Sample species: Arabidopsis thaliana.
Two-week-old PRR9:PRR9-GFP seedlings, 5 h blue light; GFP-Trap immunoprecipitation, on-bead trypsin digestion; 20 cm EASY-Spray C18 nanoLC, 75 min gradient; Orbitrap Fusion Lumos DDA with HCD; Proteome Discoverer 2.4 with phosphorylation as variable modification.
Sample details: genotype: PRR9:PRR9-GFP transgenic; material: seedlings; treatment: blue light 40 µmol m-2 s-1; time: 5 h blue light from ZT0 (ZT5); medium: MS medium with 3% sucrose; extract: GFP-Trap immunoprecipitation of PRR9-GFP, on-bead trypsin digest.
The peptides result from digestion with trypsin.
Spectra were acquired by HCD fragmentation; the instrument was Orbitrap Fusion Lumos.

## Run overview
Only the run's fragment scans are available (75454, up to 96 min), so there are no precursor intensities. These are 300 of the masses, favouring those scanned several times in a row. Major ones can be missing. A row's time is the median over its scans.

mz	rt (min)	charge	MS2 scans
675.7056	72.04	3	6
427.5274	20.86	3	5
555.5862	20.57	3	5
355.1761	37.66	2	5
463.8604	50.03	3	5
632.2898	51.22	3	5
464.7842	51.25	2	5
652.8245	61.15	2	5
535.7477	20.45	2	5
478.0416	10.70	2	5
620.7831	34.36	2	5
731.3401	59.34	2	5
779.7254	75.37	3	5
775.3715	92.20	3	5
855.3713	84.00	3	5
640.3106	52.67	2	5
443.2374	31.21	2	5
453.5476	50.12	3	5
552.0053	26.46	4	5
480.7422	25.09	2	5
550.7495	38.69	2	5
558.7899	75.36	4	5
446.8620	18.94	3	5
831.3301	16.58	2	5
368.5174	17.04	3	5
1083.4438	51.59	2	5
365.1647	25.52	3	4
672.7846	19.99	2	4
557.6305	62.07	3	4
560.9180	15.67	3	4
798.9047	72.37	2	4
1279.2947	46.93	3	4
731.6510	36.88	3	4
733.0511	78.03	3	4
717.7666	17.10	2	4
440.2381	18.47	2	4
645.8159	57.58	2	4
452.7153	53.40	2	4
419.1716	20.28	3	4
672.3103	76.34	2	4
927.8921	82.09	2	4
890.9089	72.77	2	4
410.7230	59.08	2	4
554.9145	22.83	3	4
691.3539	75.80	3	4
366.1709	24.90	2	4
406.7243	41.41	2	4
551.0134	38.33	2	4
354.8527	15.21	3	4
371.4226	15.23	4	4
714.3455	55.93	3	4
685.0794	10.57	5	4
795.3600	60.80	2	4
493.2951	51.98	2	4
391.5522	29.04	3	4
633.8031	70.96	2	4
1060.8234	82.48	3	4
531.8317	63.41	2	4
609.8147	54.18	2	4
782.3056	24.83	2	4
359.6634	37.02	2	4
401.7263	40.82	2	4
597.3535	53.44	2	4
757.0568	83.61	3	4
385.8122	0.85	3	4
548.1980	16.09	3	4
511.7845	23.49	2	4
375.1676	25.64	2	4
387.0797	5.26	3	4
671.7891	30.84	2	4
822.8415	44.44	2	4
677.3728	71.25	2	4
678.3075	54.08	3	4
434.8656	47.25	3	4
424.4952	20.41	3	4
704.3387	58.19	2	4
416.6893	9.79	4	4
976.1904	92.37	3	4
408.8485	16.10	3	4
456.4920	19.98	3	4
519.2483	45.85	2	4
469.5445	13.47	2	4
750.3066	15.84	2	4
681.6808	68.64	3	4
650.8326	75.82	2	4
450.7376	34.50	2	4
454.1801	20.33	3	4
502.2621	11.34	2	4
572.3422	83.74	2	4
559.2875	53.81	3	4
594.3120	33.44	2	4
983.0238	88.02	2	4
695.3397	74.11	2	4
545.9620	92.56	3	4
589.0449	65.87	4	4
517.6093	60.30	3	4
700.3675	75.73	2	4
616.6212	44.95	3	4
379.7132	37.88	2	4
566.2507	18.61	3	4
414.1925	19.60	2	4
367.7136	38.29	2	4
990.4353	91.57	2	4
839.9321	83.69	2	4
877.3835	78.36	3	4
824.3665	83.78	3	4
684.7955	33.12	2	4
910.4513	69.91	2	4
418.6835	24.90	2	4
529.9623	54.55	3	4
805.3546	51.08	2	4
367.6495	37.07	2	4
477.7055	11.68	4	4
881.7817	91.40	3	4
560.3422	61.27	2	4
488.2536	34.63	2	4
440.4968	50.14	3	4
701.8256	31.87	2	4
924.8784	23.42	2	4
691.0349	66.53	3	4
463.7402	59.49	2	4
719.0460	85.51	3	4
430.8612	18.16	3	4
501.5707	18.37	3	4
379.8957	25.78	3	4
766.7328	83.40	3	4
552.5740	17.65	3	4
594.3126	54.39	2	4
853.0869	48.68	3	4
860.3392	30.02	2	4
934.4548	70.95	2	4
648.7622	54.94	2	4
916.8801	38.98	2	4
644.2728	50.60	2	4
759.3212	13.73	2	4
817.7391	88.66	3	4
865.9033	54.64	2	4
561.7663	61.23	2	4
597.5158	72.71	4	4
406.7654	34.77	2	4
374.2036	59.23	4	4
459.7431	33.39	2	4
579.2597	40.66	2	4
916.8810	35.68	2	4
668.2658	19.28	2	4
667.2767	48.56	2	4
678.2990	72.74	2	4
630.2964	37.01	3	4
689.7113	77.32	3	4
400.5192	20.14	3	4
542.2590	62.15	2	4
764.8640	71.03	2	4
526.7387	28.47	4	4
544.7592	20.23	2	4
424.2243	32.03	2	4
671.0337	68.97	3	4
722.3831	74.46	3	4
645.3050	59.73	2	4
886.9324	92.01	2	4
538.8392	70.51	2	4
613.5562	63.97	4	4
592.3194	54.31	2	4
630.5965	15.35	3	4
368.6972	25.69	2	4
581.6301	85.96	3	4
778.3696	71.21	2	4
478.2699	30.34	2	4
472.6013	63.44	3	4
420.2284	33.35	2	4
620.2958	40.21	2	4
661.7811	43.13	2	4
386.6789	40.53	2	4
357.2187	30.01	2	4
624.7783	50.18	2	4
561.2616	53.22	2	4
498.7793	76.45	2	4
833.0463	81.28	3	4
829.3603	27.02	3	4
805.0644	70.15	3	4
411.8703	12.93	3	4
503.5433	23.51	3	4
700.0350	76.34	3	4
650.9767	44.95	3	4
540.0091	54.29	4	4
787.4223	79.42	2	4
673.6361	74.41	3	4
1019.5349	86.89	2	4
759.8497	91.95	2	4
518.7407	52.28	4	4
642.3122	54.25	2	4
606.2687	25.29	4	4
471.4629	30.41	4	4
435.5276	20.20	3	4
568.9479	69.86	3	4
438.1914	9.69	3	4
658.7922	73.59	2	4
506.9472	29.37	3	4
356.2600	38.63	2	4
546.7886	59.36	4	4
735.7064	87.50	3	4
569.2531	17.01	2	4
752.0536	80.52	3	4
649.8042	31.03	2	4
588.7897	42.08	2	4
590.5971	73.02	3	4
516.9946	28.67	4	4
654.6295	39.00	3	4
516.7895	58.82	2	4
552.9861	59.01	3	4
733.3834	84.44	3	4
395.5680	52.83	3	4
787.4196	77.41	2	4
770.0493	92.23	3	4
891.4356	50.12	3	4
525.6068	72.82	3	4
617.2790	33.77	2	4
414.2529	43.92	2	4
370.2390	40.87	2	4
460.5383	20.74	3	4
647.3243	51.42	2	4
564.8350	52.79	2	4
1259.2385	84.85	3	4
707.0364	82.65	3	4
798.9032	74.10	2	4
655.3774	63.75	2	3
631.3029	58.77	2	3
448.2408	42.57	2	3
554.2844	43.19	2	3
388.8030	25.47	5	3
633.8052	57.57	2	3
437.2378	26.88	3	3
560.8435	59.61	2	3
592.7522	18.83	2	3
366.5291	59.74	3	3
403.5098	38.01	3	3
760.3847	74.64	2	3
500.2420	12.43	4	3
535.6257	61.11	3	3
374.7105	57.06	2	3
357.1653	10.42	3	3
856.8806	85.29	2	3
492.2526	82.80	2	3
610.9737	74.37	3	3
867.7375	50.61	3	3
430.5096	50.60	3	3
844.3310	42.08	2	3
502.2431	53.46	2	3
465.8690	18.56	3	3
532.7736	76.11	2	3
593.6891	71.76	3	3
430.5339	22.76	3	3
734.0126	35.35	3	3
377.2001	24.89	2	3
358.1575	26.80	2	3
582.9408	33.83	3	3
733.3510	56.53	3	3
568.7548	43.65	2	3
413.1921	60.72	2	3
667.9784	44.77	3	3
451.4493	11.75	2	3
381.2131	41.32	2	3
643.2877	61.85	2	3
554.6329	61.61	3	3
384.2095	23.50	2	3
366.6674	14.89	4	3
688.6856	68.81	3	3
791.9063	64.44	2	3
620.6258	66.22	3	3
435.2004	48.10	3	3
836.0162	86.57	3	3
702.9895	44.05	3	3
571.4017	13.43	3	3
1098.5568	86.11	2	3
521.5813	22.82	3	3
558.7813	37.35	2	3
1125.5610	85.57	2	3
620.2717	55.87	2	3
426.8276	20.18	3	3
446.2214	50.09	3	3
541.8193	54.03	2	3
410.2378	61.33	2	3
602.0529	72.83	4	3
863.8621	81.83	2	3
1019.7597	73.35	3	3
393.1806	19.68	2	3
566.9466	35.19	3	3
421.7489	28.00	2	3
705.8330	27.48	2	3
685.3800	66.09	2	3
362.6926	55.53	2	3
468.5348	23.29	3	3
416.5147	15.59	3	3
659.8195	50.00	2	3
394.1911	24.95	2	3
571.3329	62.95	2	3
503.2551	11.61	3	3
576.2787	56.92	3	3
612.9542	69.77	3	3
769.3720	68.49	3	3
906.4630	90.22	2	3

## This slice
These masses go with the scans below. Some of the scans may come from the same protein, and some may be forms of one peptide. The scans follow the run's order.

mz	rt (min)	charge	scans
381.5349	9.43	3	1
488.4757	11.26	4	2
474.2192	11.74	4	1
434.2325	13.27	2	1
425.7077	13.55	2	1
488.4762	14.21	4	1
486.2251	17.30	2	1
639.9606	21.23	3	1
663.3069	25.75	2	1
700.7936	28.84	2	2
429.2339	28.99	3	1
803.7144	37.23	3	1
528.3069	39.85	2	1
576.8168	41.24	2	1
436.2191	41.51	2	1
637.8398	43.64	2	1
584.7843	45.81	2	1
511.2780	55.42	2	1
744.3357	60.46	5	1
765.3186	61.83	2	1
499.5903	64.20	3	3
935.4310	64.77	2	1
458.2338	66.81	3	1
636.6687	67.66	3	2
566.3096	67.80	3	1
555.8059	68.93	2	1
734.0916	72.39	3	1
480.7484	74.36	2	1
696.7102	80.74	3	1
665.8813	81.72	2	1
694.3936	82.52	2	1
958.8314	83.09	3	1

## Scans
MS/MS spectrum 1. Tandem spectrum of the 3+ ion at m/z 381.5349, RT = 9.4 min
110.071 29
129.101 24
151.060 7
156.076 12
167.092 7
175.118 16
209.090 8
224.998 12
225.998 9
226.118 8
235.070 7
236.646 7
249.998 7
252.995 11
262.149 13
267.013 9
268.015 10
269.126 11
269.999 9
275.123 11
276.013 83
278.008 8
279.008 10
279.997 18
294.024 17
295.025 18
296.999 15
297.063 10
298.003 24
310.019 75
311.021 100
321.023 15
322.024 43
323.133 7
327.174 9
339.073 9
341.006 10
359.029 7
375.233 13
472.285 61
Best hit: NQADNKPISR, probability 90%
Source protein: Uncharacterized protein F15G16.80 (F15G16.80, Q9M369)
Assignments: 175.118 = y_1 | 262.149 = y_2 | 375.233 = y_3 | 472.285 = y_4 | 236.646 = y_4++

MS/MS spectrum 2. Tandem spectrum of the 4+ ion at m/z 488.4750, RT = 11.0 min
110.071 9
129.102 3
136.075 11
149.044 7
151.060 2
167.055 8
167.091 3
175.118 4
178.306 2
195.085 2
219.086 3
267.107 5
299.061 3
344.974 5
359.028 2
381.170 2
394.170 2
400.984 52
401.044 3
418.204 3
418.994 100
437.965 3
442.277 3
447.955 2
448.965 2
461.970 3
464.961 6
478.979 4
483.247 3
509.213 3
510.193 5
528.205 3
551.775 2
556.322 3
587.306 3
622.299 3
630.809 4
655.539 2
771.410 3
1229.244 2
Best hit: HESSSYSAHH(+57.02)SQNGPIR, probability 85%; HESSSYSAH(+57.02)HSQNGPIR, probability 5%
Source protein: Uncharacterized protein F15G16.80 (F15G16.80, Q9M369)
Assignments for the leading candidate: 175.118 = y_1 | 442.277 = y_4 | 556.322 = y_5 | 771.410 = y_7 | 483.247 = y_8++ | 551.775 = y_9++ | 587.306 = y_10++ | 630.809 = y_11++ | 267.107 = b_2 | 528.205 = b_5 | 394.170 = b_10+++ | 622.299 = y_11-NH3++ | 510.193 = b_5-H2O | 110.071 = imm(H) | 136.075 = imm(Y)

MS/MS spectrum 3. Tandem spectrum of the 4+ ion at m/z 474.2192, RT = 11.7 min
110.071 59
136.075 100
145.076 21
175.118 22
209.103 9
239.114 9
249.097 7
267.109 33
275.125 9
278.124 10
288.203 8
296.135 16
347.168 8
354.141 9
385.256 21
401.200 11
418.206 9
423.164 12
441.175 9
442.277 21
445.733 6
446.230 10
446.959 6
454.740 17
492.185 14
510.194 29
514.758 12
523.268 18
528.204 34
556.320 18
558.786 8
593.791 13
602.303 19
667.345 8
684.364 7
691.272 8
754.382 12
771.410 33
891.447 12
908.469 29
Compared with scan 2, the neutral mass is about 57.02 Da lighter. Recurring here: that scan's b_2, b_5, y_1, y_4, y_5 and y_7. Moved by the same mass, divided by the ion's charge: scan 2's y_8++ to 454.740, y_9++ to 523.268, y_10++ to 558.786, y_11++ to 602.303.
Best hit: HESSSYSAHHSQNGPIR, probability 99%
Source protein: Uncharacterized protein F15G16.80 (F15G16.80, Q9M369)
Assignments: 175.118 = y_1 | 288.203 = y_2 | 385.256 = y_3 | 442.277 = y_4 | 556.320 = y_5 | 771.410 = y_7 | 908.469 = y_8 | 454.740 = y_8++ | 523.268 = y_9++ | 558.786 = y_10++ | 602.303 = y_11++ | 267.109 = b_2 | 354.141 = b_3 | 441.175 = b_4 | 528.204 = b_5 | 691.272 = b_6 | 754.382 = y_7-NH3 | 891.447 = y_8-NH3 | 445.733 = y_8-H2O++ | 446.230 = y_8-NH3++ | 514.758 = y_9-NH3++ | 593.791 = y_11-NH3++ | 249.097 = b_2-H2O | 423.164 = b_4-H2O | 510.194 = b_5-H2O | 239.114 = a_2 | 209.103 = internal-AH | 275.125 = internal-HH | 278.124 = internal-SAH-H2O | 296.135 = internal-SAH | 110.071 = imm(H) | 136.075 = imm(Y)

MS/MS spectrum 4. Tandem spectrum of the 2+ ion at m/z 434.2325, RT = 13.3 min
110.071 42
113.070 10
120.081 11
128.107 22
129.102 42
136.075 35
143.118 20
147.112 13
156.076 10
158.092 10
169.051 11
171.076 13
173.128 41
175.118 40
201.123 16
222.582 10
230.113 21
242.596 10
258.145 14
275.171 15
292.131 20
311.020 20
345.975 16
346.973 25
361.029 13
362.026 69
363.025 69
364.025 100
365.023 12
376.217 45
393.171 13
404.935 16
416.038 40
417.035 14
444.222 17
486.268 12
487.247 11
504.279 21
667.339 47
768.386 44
Best hit: VTYQTQK, probability 99%
Source protein: Uncharacterized protein F15G16.80 (F15G16.80, Q9M369)
Assignments: 147.112 = y_1 | 275.171 = y_2 | 376.217 = y_3 | 504.279 = y_4 | 667.339 = y_5 | 768.386 = y_6 | 201.123 = b_2 | 129.102 = y_1-H2O | 258.145 = y_2-NH3 | 486.268 = y_4-H2O | 487.247 = y_4-NH3 | 173.128 = a_2 | 136.075 = imm(Y)

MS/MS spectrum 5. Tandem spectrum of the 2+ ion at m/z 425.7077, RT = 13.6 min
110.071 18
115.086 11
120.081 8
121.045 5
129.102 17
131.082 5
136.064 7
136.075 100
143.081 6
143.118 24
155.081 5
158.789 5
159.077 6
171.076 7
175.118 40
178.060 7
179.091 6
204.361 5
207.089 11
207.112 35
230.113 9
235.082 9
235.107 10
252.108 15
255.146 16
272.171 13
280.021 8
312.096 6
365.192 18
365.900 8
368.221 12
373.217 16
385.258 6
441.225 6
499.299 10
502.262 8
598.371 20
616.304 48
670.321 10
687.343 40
Best hit: YANETPR, probability 99%
Source protein: Uncharacterized protein F15G16.80 (F15G16.80, Q9M369)
Assignments: 175.118 = y_1 | 272.171 = y_2 | 373.217 = y_3 | 502.262 = y_4 | 616.304 = y_5 | 687.343 = y_6 | 235.107 = b_2 | 255.146 = y_2-NH3 | 670.321 = y_6-NH3 | 207.112 = a_2 | 136.075 = imm(Y)

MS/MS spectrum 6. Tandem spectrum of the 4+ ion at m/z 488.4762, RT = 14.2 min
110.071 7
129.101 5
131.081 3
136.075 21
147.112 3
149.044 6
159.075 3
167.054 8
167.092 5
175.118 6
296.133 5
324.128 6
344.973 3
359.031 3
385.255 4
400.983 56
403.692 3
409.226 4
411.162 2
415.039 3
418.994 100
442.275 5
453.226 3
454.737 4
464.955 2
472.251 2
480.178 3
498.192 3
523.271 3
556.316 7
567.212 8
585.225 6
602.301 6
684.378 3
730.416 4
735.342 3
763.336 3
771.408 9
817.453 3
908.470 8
Best hit: (+57.02)-HESSSYSAHHSQNGPIR, probability 45%; H(+57.02)ESSSYSAHHSQNGPIR, probability 25%; other, probability 30%
Source protein: Uncharacterized protein F15G16.80 (F15G16.80, Q9M369), if the peptide is right
Assignments for the leading candidate: 175.118 = y_1 | 385.255 = y_3 | 442.275 = y_4 | 556.316 = y_5 | 684.378 = y_6 | 771.408 = y_7 | 908.470 = y_8 | 454.737 = y_8++ | 523.271 = y_9++ | 602.301 = y_11++ | 324.128 = b_2 | 411.162 = b_3 | 498.192 = b_4 | 585.225 = b_5 | 480.178 = b_4-H2O | 567.212 = b_5-H2O | 167.092 = a_1 | 296.133 = a_2 | 110.071 = imm(H) | 136.075 = imm(Y)

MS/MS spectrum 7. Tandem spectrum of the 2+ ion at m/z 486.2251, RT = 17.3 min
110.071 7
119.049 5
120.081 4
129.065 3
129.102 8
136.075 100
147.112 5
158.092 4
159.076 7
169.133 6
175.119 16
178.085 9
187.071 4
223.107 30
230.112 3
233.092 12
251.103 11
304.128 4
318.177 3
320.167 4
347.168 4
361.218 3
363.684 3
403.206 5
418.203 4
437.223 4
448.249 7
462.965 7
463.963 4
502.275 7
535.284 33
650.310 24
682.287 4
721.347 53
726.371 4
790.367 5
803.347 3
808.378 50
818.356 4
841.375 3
Best hit: YSADSSSVR, probability 99%
Source protein: Uncharacterized protein F15G16.80 (F15G16.80, Q9M369)
Assignments: 175.119 = y_1 | 361.218 = y_3 | 448.249 = y_4 | 535.284 = y_5 | 650.310 = y_6 | 721.347 = y_7 | 808.378 = y_8 | 251.103 = b_2 | 158.092 = y_1-NH3 | 790.367 = y_8-H2O | 233.092 = b_2-H2O | 304.128 = b_3-H2O | 223.107 = a_2 | 159.076 = internal-SA | 187.071 = internal-AD | 136.075 = imm(Y)

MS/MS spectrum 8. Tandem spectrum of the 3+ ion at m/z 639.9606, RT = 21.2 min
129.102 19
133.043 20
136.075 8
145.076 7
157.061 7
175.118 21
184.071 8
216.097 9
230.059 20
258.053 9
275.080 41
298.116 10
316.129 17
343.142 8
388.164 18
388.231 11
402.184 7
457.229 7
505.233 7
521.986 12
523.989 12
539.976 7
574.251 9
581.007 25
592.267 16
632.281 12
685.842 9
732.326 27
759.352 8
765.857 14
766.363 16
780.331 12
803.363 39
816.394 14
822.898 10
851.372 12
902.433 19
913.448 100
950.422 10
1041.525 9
Best hit: C(+57.02)NIC(+57.02)NTNKPGQNEGGVR, probability 99%
Source protein: Transcription initiation factor TFIID subunit 15 (TAF15, Q9AST1)
Assignments: 175.118 = y_1 | 388.231 = y_4 | 816.394 = y_8 | 913.448 = y_9 | 457.229 = y_9++ | 685.842 = y_13++ | 765.857 = y_14++ | 275.080 = b_2 | 388.164 = b_3 | 258.053 = b_2-NH3 | 133.043 = a_1 | 216.097 = internal-NT | 766.363 = y_14++ 13C

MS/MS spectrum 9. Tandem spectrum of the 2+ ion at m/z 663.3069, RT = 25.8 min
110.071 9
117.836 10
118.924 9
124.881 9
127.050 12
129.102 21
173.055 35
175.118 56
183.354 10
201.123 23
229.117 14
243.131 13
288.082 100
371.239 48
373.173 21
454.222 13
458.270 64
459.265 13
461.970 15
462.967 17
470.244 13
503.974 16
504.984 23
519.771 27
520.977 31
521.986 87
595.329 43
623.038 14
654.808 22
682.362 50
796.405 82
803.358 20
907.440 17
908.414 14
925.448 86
Best hit: GDDLENSHSPVR, probability 99%
Source protein: Uncharacterized protein F15G16.80 (F15G16.80, Q9M369)
Assignments: 175.118 = y_1 | 371.239 = y_3 | 458.270 = y_4 | 595.329 = y_5 | 682.362 = y_6 | 796.405 = y_7 | 925.448 = y_8 | 519.771 = y_9++ | 173.055 = b_2 | 288.082 = b_3 | 907.440 = y_8-H2O | 908.414 = y_8-NH3 | 454.222 = y_8-H2O++ | 201.123 = internal-DL-CO | 229.117 = internal-DL | 243.131 = internal-LE | 110.071 = imm(H)

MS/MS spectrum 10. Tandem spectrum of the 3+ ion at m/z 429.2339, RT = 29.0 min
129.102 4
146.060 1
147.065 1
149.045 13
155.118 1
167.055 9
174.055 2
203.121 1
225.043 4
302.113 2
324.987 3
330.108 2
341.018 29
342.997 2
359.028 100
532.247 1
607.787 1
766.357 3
Best hit: AASVTRPLDAER, probability 60%; other, probability 40%
Source protein: Uncharacterized protein F15G16.80 (F15G16.80, Q9M369), if the peptide is right
Assignments: none

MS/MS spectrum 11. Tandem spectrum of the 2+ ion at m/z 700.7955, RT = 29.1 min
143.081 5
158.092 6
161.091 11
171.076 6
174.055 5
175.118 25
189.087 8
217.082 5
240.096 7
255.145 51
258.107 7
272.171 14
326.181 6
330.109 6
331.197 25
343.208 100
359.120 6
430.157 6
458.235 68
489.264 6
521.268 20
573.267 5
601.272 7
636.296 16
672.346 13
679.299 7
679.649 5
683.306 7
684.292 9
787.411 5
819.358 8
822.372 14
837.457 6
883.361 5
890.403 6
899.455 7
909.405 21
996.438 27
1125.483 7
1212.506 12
Best hit: TSSESSWDGSTTR, probability 90%
Source protein: Uncharacterized protein F15G16.80 (F15G16.80, Q9M369)
Assignments: 175.118 = y_1 | 521.268 = y_5 | 636.296 = y_6 | 822.372 = y_7 | 909.405 = y_8 | 996.438 = y_9 | 1125.483 = y_10 | 1212.506 = y_11 | 189.087 = b_2 | 158.092 = y_1-NH3 | 171.076 = b_2-H2O | 258.107 = b_3-H2O | 161.091 = a_2

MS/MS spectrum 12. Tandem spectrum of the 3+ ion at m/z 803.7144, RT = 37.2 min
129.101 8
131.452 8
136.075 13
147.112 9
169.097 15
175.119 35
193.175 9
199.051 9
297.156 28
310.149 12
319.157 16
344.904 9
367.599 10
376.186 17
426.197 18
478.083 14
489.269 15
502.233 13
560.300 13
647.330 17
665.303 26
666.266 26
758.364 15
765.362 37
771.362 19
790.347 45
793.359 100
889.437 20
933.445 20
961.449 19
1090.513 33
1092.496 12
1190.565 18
Best hit: SRGNSYQPAQEVNSNQSALNDK at M+2, probability 98%
Source protein: Uncharacterized protein F15G16.80 (F15G16.80, Q9M369)
Assignments: 147.112 = y_1 | 376.186 = y_3 | 489.269 = y_4 | 560.300 = y_5 | 647.330 = y_6 | 889.437 = y_8 | 1090.513 = y_10 | 502.233 = b_5 | 665.303 = b_6 | 793.359 = b_7 | 961.449 = b_9 | 129.101 = y_1-H2O | 758.364 = y_7-NH3 | 765.362 = a_7 | 169.097 = internal-PA | 297.156 = internal-QPA | 426.197 = internal-PAQE | 136.075 = imm(Y)

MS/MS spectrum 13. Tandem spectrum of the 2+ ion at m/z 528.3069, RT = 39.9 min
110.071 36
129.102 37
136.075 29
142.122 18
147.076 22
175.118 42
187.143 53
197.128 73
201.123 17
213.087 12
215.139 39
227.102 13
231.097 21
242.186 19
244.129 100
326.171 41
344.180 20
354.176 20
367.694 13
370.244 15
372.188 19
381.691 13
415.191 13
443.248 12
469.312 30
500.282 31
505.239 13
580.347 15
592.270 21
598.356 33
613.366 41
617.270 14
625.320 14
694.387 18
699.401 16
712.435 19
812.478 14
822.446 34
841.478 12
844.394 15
Best hit: LTEVLKQPQ, probability 99%
Source protein: ATP synthase subunit alpha, mitochondrial (ATPA, P92549)
Assignments: 147.076 = y_1 | 244.129 = y_2 | 372.188 = y_3 | 500.282 = y_4 | 613.366 = y_5 | 712.435 = y_6 | 841.478 = y_7 | 215.139 = b_2 | 344.180 = b_3 | 443.248 = b_4 | 227.102 = y_2-NH3 | 354.176 = y_3-H2O | 197.128 = b_2-H2O | 326.171 = b_3-H2O | 187.143 = a_2 | 213.087 = internal-TE-H2O | 231.097 = internal-TE | 242.186 = internal-LK | 370.244 = internal-LKQ | 469.312 = internal-VLKQ

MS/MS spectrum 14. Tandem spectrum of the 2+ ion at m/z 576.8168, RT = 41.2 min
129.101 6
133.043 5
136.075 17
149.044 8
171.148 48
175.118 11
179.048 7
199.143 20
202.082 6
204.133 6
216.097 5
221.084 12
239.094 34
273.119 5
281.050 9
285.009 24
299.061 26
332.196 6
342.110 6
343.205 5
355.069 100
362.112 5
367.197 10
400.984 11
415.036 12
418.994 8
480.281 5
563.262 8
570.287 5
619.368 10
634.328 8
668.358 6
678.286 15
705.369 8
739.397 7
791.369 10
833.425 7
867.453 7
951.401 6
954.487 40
Best hit: VVSGAASTLYGK, probability 99%
Source protein: Uncharacterized protein F15G16.80 (F15G16.80, Q9M369)
Assignments: 204.133 = y_2 | 367.197 = y_3 | 480.281 = y_4 | 668.358 = y_6 | 739.397 = y_7 | 867.453 = y_9 | 954.487 = y_10 | 199.143 = b_2 | 129.101 = y_1-H2O | 171.148 = a_2 | 216.097 = internal-SGA | 136.075 = imm(Y)
Probably mixed in: SNC(+57.02)IDC(+57.02)LDR (2+, m/z 576.74): 175.118 = y_1 | 202.082 = b_2 | 362.112 = b_3 | 563.262 = y_4 | 678.286 = y_5 | 791.369 = y_6 | 951.401 = y_7

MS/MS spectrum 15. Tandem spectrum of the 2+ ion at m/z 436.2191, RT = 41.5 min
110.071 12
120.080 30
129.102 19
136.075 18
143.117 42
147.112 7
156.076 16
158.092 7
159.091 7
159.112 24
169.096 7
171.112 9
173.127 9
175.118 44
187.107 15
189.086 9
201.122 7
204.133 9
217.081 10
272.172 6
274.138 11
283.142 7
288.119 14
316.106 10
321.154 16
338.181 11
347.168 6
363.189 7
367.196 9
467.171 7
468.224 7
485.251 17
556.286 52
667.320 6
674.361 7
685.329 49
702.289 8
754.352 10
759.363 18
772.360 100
Best hit: VSEAFYR, probability 99%
Source protein: Uncharacterized protein F15G16.80 (F15G16.80, Q9M369)
Assignments: 175.118 = y_1 | 338.181 = y_2 | 485.251 = y_3 | 556.286 = y_4 | 685.329 = y_5 | 772.360 = y_6 | 187.107 = b_2 | 158.092 = y_1-NH3 | 321.154 = y_2-NH3 | 468.224 = y_3-NH3 | 667.320 = y_5-H2O | 754.352 = y_6-H2O | 169.096 = b_2-H2O | 159.112 = a_2 | 189.086 = internal-SE-CO | 217.081 = internal-SE | 288.119 = internal-SEA | 120.080 = imm(F) | 136.075 = imm(Y)

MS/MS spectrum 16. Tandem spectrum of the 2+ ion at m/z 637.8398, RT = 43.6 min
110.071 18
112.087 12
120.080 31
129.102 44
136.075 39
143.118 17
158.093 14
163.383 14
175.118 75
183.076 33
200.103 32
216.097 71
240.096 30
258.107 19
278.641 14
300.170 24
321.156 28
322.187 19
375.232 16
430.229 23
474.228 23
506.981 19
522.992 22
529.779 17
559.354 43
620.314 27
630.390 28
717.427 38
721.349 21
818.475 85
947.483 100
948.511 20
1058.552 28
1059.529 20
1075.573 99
Best hit: AQQETSAALLSR, probability 99%
Source protein: AT3G11930 protein (At3g11930, B9DG73)
Assignments: 175.118 = y_1 | 375.232 = y_3 | 559.354 = y_5 | 630.390 = y_6 | 717.427 = y_7 | 818.475 = y_8 | 1075.573 = y_10 | 200.103 = b_2 | 158.093 = y_1-NH3 | 1058.552 = y_10-NH3 | 529.779 = y_10-NH3++ | 183.076 = b_2-NH3 | 300.170 = a_3 | 240.096 = internal-QE-H2O | 258.107 = internal-QE | 112.087 = imm(R-NH3)

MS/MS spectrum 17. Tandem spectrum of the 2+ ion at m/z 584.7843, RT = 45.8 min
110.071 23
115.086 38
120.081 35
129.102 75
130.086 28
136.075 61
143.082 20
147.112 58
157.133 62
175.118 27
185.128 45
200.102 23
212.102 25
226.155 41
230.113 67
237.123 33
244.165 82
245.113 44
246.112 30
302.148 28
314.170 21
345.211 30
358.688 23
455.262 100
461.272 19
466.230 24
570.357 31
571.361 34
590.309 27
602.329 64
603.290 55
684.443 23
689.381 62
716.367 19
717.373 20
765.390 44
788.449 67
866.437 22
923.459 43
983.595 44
Best hit: SGTGTYFPNPK, probability 99%
Source protein: Uncharacterized protein F15G16.80 (F15G16.80, Q9M369)
Assignments: 147.112 = y_1 | 244.165 = y_2 | 455.262 = y_4 | 602.329 = y_5 | 765.390 = y_6 | 866.437 = y_7 | 923.459 = y_8 | 129.102 = y_1-H2O | 130.086 = y_1-NH3 | 226.155 = y_2-H2O | 120.081 = imm(F) | 136.075 = imm(Y)

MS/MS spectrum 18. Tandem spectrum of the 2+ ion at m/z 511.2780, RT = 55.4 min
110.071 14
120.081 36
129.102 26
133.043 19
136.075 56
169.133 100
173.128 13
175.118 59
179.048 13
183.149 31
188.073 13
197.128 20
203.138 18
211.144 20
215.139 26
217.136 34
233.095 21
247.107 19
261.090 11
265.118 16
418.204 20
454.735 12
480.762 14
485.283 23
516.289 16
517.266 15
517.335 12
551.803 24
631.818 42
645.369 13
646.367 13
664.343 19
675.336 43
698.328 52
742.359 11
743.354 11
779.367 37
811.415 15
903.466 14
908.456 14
Best hit: IPIYVTC(+57.02)R, probability 95%
Source protein: Probable transmembrane GTPase FZO-like, chloroplastic (FZL, Q1KPV0)
Assignments: 175.118 = y_1 | 698.328 = y_5 | 811.415 = y_6 | 908.456 = y_7 | 454.735 = y_7++ | 211.144 = b_2 | 183.149 = a_2 | 133.043 = imm(C(cam)) | 136.075 = imm(Y)

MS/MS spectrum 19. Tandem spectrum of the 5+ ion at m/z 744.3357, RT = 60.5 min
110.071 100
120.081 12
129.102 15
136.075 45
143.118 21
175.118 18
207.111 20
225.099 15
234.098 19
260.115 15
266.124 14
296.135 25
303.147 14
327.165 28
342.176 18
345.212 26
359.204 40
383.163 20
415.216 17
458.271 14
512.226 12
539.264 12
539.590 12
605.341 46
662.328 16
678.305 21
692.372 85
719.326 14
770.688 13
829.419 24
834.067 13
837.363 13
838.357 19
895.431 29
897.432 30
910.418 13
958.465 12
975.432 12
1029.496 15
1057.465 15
Best hit: GTHSFGLENGGYGMHQADDKHQSSFAEHSFVPSR, probability 90%
Source protein: Uncharacterized protein F15G16.80 (F15G16.80, Q9M369)
Assignments: 175.118 = y_1 | 359.204 = y_3 | 458.271 = y_4 | 605.341 = y_5 | 692.372 = y_6 | 829.419 = y_7 | 415.216 = y_7++ | 958.465 = y_8 | 1029.496 = y_9 | 539.264 = y_14+++ | 770.688 = y_20+++ | 296.135 = b_3 | 383.163 = b_4 | 1057.465 = b_11 | 837.363 = b_16++ | 342.176 = y_3-NH3 | 512.226 = b_5-H2O | 225.099 = internal-HS | 266.124 = internal-HQ | 110.071 = imm(H) | 120.081 = imm(F) | 136.075 = imm(Y)

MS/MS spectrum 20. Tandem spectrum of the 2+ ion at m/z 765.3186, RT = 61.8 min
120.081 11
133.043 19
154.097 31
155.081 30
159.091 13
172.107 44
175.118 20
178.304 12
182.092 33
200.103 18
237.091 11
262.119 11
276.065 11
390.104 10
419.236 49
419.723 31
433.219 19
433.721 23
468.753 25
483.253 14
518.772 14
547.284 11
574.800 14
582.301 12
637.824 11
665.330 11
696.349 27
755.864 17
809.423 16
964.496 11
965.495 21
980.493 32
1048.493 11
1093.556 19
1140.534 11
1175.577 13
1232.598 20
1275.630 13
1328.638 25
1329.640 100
Best hit: C(+57.02)DNC(+57.02)GNINYPFR, probability 99%
Source protein: RanBP2-type zinc finger protein At1g67325 (At1g67325, Q8GZ43)
Assignments: 175.118 = y_1 | 419.236 = y_3 | 582.301 = y_4 | 696.349 = y_5 | 809.423 = y_6 | 980.493 = y_8 | 1140.534 = y_9 | 276.065 = b_2 | 390.104 = b_3 | 133.043 = a_1 | 120.081 = imm(F)

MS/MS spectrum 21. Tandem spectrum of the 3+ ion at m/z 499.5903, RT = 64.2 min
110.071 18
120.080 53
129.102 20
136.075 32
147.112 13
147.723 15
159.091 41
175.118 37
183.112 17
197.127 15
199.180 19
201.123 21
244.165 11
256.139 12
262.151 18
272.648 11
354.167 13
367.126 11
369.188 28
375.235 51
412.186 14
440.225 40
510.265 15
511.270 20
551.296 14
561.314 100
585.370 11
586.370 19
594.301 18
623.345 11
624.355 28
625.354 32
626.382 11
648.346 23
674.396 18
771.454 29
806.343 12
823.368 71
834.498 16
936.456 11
Best hit: RPDAPGNDLWLSR, probability 99%
Source protein: Uncharacterized protein F15G16.80 (F15G16.80, Q9M369)
Assignments: 175.118 = y_1 | 262.151 = y_2 | 375.235 = y_3 | 561.314 = y_4 | 674.396 = y_5 | 369.188 = b_3 | 440.225 = b_4 | 594.301 = b_6 | 823.368 = b_8 | 412.186 = b_8++ | 936.456 = b_9 | 272.648 = y_4-NH3++ | 806.343 = b_8-NH3 | 183.112 = internal-LS-H2O | 201.123 = internal-LS | 159.091 = imm(W)

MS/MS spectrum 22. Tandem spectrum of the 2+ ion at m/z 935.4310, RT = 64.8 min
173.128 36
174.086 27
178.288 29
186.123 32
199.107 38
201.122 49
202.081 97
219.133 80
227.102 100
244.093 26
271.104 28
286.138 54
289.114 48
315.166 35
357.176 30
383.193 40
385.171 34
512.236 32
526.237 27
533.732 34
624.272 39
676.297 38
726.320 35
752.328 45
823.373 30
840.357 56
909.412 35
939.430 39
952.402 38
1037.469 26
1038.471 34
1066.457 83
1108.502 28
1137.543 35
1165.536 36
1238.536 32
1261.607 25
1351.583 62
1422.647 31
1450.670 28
Best hit: LGDPEPYHQAENVSNSL, probability 99%
Source protein: Uncharacterized protein F15G16.80 (F15G16.80, Q9M369)
Assignments: 219.133 = y_2 | 286.138 = b_3 | 383.193 = b_4 | 512.236 = b_5 | 909.412 = b_8 | 1037.469 = b_9 | 1108.502 = b_10 | 1351.583 = b_12 | 676.297 = b_12++ | 1450.670 = b_13 | 201.122 = y_2-H2O | 315.166 = y_3-H2O | 271.104 = internal-SNS-H2O | 289.114 = internal-SNS | 526.237 = internal-PYHQ | 624.272 = internal-PEPYH | 726.320 = internal-PYHQAE

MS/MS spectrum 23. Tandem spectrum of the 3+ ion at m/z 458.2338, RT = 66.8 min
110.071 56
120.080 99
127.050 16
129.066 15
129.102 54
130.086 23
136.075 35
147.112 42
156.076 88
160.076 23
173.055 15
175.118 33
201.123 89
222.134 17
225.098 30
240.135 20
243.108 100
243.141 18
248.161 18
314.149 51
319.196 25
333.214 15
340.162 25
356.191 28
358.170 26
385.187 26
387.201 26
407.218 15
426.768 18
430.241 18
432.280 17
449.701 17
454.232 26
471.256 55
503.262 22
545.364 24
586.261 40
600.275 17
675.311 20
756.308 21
Best hit: KNDILNGDFISH, probability 99%
Source protein: Uncharacterized protein F15G16.80 (F15G16.80, Q9M369)
Assignments: 156.076 = y_1 | 243.108 = y_2 | 356.191 = y_3 | 503.262 = y_4 | 675.311 = y_6 | 243.141 = b_2 | 358.170 = b_3 | 471.256 = b_4 | 225.098 = y_2-H2O | 600.275 = y_5-H2O | 340.162 = b_3-H2O | 454.232 = b_4-NH3 | 173.055 = internal-GD | 201.123 = internal-IS | 110.071 = imm(H) | 120.080 = imm(F)

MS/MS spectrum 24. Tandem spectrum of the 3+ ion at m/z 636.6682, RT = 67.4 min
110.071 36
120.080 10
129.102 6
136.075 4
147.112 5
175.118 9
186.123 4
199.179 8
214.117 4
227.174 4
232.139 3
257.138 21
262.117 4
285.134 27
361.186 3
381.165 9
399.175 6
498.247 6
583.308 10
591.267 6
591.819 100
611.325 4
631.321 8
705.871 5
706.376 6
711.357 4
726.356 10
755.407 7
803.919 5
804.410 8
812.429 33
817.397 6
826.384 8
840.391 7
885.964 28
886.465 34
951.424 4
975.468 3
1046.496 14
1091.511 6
Best hit: HFNVIDPLRENNNLGR, probability 99%
Source protein: Uncharacterized protein F15G16.80 (F15G16.80, Q9M369)
Assignments: 175.118 = y_1 | 232.139 = y_2 | 591.819 = y_10++ | 705.871 = y_12++ | 755.407 = y_13++ | 812.429 = y_14++ | 885.964 = y_15++ | 285.134 = b_2 | 399.175 = b_3 | 498.247 = b_4 | 611.325 = b_5 | 726.356 = b_6 | 583.308 = y_10-NH3++ | 803.919 = y_14-NH3++ | 381.165 = b_3-H2O | 257.138 = a_2 | 186.123 = internal-NV-CO | 214.117 = internal-NV | 262.117 = internal-FN | 361.186 = internal-FNV | 110.071 = imm(H) | 120.080 = imm(F) | 706.376 = y_12++ 13C | 886.465 = y_15++ 13C

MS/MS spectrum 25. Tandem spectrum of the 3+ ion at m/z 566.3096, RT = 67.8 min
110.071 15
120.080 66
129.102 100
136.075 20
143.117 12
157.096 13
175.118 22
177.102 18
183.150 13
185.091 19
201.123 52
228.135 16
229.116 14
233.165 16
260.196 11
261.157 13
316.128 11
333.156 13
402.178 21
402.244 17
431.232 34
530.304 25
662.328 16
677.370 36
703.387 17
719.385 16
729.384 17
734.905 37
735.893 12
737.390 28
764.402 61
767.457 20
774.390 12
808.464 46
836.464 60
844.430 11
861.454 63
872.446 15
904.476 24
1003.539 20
Best hit: DLGPRPTVPSFQVQR, probability 99%
Source protein: Uncharacterized protein F15G16.80 (F15G16.80, Q9M369)
Assignments: 175.118 = y_1 | 402.244 = y_3 | 530.304 = y_4 | 677.370 = y_5 | 764.402 = y_6 | 861.454 = y_7 | 431.232 = y_7++ | 734.905 = y_13++ | 229.116 = b_2 | 737.390 = b_7 | 836.464 = b_8 | 844.430 = y_7-NH3 | 719.385 = b_7-H2O | 201.123 = a_2 | 808.464 = a_8 | 157.096 = internal-PS-CO | 185.091 = internal-PS | 228.135 = internal-QV | 120.080 = imm(F)

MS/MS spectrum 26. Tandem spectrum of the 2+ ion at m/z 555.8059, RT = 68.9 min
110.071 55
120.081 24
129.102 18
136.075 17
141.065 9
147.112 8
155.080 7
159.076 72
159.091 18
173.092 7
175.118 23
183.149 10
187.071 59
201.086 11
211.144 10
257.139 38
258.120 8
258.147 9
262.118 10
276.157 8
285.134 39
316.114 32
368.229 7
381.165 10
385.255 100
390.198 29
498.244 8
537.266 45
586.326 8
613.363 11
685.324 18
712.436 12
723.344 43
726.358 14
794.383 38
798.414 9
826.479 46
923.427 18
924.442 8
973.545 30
Compared with scan 24, the neutral mass is about 797.39 Da lighter. Recurring here: that scan's b_2, b_4, b_6 and y_1.
Best hit: HFNVIDPLR, probability 99%
Source protein: Uncharacterized protein F15G16.80 (F15G16.80, Q9M369)
Assignments: 175.118 = y_1 | 385.255 = y_3 | 613.363 = y_5 | 712.436 = y_6 | 826.479 = y_7 | 973.545 = y_8 | 285.134 = b_2 | 498.244 = b_4 | 726.358 = b_6 | 368.229 = y_3-NH3 | 381.165 = b_3-H2O | 257.139 = a_2 | 183.149 = internal-PL-CO | 211.144 = internal-PL | 262.118 = internal-FN | 110.071 = imm(H) | 120.081 = imm(F)

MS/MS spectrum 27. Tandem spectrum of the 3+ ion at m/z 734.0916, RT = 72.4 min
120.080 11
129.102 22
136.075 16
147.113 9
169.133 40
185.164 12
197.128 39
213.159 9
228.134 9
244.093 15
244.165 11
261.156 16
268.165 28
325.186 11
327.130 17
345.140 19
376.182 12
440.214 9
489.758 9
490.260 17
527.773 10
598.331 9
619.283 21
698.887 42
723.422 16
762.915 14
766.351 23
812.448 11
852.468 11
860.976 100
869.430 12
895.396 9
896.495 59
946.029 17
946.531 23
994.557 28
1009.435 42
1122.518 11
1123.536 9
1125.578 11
Best hit: LVPVAPVQPVSTRPPNIYPR, probability 90%
Source protein: Uncharacterized protein F15G16.80 (F15G16.80, Q9M369)
Assignments: 698.887 = y_12++ | 762.915 = y_13++ | 812.448 = y_14++ | 860.976 = y_15++ | 896.495 = y_16++ | 946.029 = y_17++ | 994.557 = y_18++ | 213.159 = b_2 | 852.468 = y_15-NH3++ | 185.164 = a_2 | 268.165 = internal-PVA | 325.186 = internal-PVQ | 136.075 = imm(Y) | 946.531 = y_17++ 13C
Probably mixed in: AGDTINEFGWDNK (2+, m/z 733.83): 147.113 = y_1 | 244.093 = b_3 | 261.156 = y_2 | 345.140 = b_4 | 376.182 = y_3 | 619.283 = y_5 | 766.351 = y_6 | 895.396 = y_7 | 1009.435 = y_8 | 1122.518 = y_9

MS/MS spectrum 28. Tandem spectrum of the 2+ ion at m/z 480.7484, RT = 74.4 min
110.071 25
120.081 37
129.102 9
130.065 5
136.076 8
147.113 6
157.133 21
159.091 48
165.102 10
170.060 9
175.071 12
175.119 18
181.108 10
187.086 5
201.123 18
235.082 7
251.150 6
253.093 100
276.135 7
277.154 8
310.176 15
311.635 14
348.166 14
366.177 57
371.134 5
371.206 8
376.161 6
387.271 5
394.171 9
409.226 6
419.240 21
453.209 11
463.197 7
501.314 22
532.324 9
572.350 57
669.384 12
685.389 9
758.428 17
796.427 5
Best hit: DSWANLVR, probability 99%
Source protein: Uncharacterized protein F15G16.80 (F15G16.80, Q9M369)
Assignments: 175.119 = y_1 | 387.271 = y_3 | 501.314 = y_4 | 572.350 = y_5 | 758.428 = y_6 | 371.206 = y_6-NH3++ | 371.134 = b_3-H2O | 175.071 = a_2 | 159.091 = imm(W)

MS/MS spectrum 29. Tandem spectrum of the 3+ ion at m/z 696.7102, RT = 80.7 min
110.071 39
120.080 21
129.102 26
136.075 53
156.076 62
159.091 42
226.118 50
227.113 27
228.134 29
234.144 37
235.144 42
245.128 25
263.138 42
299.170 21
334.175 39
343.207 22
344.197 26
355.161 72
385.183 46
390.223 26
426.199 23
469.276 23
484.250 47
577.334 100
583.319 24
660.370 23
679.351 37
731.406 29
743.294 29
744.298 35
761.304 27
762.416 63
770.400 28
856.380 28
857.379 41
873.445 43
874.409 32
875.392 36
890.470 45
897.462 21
Best hit: VYAVNIAPQEIQGQPFVSK, probability 90%
Source protein: Uncharacterized protein F15G16.80 (F15G16.80, Q9M369)
Assignments: 234.144 = y_2 | 577.334 = y_5 | 762.416 = y_7 | 890.470 = y_8 | 679.351 = y_12++ | 263.138 = b_2 | 334.175 = b_3 | 660.370 = b_6 | 731.406 = b_7 | 129.102 = y_1-H2O | 344.197 = y_6-H2O++ | 873.445 = y_8-NH3 | 245.128 = b_2-H2O | 235.144 = a_2 | 226.118 = internal-PQ | 228.134 = internal-NI | 299.170 = internal-NIA | 355.161 = internal-PQE | 426.199 = internal-APQE | 120.080 = imm(F) | 136.075 = imm(Y)

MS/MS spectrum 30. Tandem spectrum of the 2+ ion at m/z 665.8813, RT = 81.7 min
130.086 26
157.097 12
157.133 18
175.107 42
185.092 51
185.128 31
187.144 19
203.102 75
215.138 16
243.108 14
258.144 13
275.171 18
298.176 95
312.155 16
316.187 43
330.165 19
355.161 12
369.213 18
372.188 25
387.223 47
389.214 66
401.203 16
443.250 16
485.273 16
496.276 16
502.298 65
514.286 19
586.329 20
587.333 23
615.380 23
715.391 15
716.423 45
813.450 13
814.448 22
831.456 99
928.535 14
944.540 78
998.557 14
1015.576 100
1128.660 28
Best hit: TTIAIDTILNQK, probability 99%
Source protein: ATP synthase subunit alpha, mitochondrial (ATPA, P92549)
Assignments: 275.171 = y_2 | 389.214 = y_3 | 502.298 = y_4 | 615.380 = y_5 | 716.423 = y_6 | 831.456 = y_7 | 944.540 = y_8 | 1015.576 = y_9 | 1128.660 = y_10 | 203.102 = b_2 | 316.187 = b_3 | 387.223 = b_4 | 130.086 = y_1-NH3 | 258.144 = y_2-NH3 | 372.188 = y_3-NH3 | 485.273 = y_4-NH3 | 813.450 = y_7-H2O | 998.557 = y_9-NH3 | 185.092 = b_2-H2O | 298.176 = b_3-H2O | 369.213 = b_4-H2O | 175.107 = a_2 | 157.133 = internal-IA-CO | 185.128 = internal-IA | 187.144 = internal-TI-CO | 215.138 = internal-TI | 243.108 = internal-NQ | 312.155 = internal-IDT-H2O | 330.165 = internal-IDT | 401.203 = internal-AIDT | 443.250 = internal-IDTI

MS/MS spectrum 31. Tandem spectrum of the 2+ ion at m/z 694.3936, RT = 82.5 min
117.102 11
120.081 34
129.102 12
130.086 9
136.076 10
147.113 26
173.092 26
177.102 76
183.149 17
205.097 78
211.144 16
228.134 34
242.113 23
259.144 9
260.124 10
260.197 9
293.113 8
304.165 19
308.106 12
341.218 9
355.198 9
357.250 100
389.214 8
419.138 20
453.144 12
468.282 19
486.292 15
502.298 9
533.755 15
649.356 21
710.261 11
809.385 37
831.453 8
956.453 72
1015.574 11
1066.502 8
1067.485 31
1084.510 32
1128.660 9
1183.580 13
Best hit: (+57.02)-TTIAIDTILNQK, probability 35%; other, probability 65%
Source protein: ATP synthase subunit alpha, mitochondrial (ATPA, P92549), if the peptide is right
Assignments: 147.113 = y_1 | 389.214 = y_3 | 502.298 = y_4 | 831.453 = y_7 | 1015.574 = y_9 | 1128.660 = y_10 | 260.124 = b_2 | 129.102 = y_1-H2O | 130.086 = y_1-NH3 | 242.113 = b_2-H2O | 355.198 = b_3-H2O

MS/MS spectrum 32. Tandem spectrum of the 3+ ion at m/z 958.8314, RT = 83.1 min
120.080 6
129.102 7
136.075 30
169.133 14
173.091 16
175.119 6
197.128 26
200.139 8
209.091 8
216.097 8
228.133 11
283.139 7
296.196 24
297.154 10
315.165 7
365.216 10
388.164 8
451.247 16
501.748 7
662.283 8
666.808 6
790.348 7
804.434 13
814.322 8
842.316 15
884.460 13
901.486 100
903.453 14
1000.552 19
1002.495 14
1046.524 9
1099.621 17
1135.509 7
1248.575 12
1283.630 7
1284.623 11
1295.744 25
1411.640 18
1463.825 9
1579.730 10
Best hit: SC(+57.02)QNSQHPPVLYPAPVVVPPAYLQGR, probability 90%
Source protein: Uncharacterized protein F15G16.80 (F15G16.80, Q9M369)
Assignments: 175.119 = y_1 | 804.434 = y_7 | 901.486 = y_8 | 451.247 = y_8++ | 1000.552 = y_9 | 1099.621 = y_10 | 1295.744 = y_12 | 1463.825 = y_14 | 842.316 = b_7 | 1248.575 = b_11 | 1411.640 = b_12 | 1579.730 = b_14 | 884.460 = y_8-NH3 | 814.322 = a_7 | 169.133 = internal-PV-CO | 197.128 = internal-PV | 216.097 = internal-SQ | 296.196 = internal-PVV | 365.216 = internal-PAPV | 136.075 = imm(Y)

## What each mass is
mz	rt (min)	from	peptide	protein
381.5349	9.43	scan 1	NQADNKPISR	F15G16.80
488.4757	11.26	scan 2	HESSSYSAHH(+57.02)SQNGPIR (site uncertain)	F15G16.80
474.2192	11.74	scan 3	HESSSYSAHHSQNGPIR	F15G16.80
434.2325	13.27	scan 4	VTYQTQK	F15G16.80
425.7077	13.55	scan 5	YANETPR	F15G16.80
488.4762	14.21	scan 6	(+57.02)-HESSSYSAHHSQNGPIR (only a guess)	F15G16.80, if the peptide is right
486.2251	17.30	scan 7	YSADSSSVR	F15G16.80
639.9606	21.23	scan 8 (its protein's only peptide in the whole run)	C(+57.02)NIC(+57.02)NTNKPGQNEGGVR	TAF15 (rests on one peptide)
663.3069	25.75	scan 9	GDDLENSHSPVR	F15G16.80
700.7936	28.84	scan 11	TSSESSWDGSTTR	F15G16.80
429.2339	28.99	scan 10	AASVTRPLDAER (uncertain)	F15G16.80, if the peptide is right
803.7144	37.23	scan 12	SRGNSYQPAQEVNSNQSALNDK at M+2	F15G16.80
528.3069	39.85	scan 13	LTEVLKQPQ	ATPA
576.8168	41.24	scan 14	VVSGAASTLYGK	F15G16.80
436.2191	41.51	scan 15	VSEAFYR	F15G16.80
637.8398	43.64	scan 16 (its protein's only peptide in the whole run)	AQQETSAALLSR	AT3G11930 protein (B9DG73) (rests on one peptide)
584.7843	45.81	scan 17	SGTGTYFPNPK	F15G16.80
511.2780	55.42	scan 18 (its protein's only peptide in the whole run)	IPIYVTC(+57.02)R	FZL (rests on one peptide)
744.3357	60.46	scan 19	GTHSFGLENGGYGMHQADDKHQSSFAEHSFVPSR	F15G16.80
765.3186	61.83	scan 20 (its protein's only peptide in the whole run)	C(+57.02)DNC(+57.02)GNINYPFR	At1g67325 (rests on one peptide)
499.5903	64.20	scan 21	RPDAPGNDLWLSR	F15G16.80
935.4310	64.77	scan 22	LGDPEPYHQAENVSNSL	F15G16.80
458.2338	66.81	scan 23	KNDILNGDFISH	F15G16.80
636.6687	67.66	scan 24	HFNVIDPLRENNNLGR	F15G16.80
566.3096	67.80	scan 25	DLGPRPTVPSFQVQR	F15G16.80
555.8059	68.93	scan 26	HFNVIDPLR	F15G16.80
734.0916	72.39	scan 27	LVPVAPVQPVSTRPPNIYPR	F15G16.80
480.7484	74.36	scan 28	DSWANLVR	F15G16.80
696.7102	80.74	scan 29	VYAVNIAPQEIQGQPFVSK	F15G16.80
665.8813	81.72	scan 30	TTIAIDTILNQK	ATPA
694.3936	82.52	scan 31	(+57.02)-TTIAIDTILNQK (only a guess)	ATPA, if the peptide is right
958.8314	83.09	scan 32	SC(+57.02)QNSQHPPVLYPAPVVVPPAYLQGR	F15G16.80

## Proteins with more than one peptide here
- Scans 1, 2, 3, 4, 5, 7, 9, 11, 12, 14, 15, 17, 19, 21, 22, 23, 24, 25, 26, 27, 28, 29 and 32: 22 peptides of Uncharacterized protein F15G16.80 (F15G16.80, Q9M369). These scans cover residues 113-120, 284-290, 295-329, 381-410, 445-473, 551-559, 724-757, 765-776, 803-815, 828-839, 869-883, 1002-1013, 1022-1047, 1073-1099, 1102-1112, 1161-1170 and 1184-1200 of its 1388 residues. Scans 6 and 10 may belong here too.
- Scans 13 and 30: 2 peptides of ATP synthase subunit alpha, mitochondrial (ATPA, P92549). These scans cover residues 178-189 and 427-435 of its 507 residues. Scan 31 may belong here too.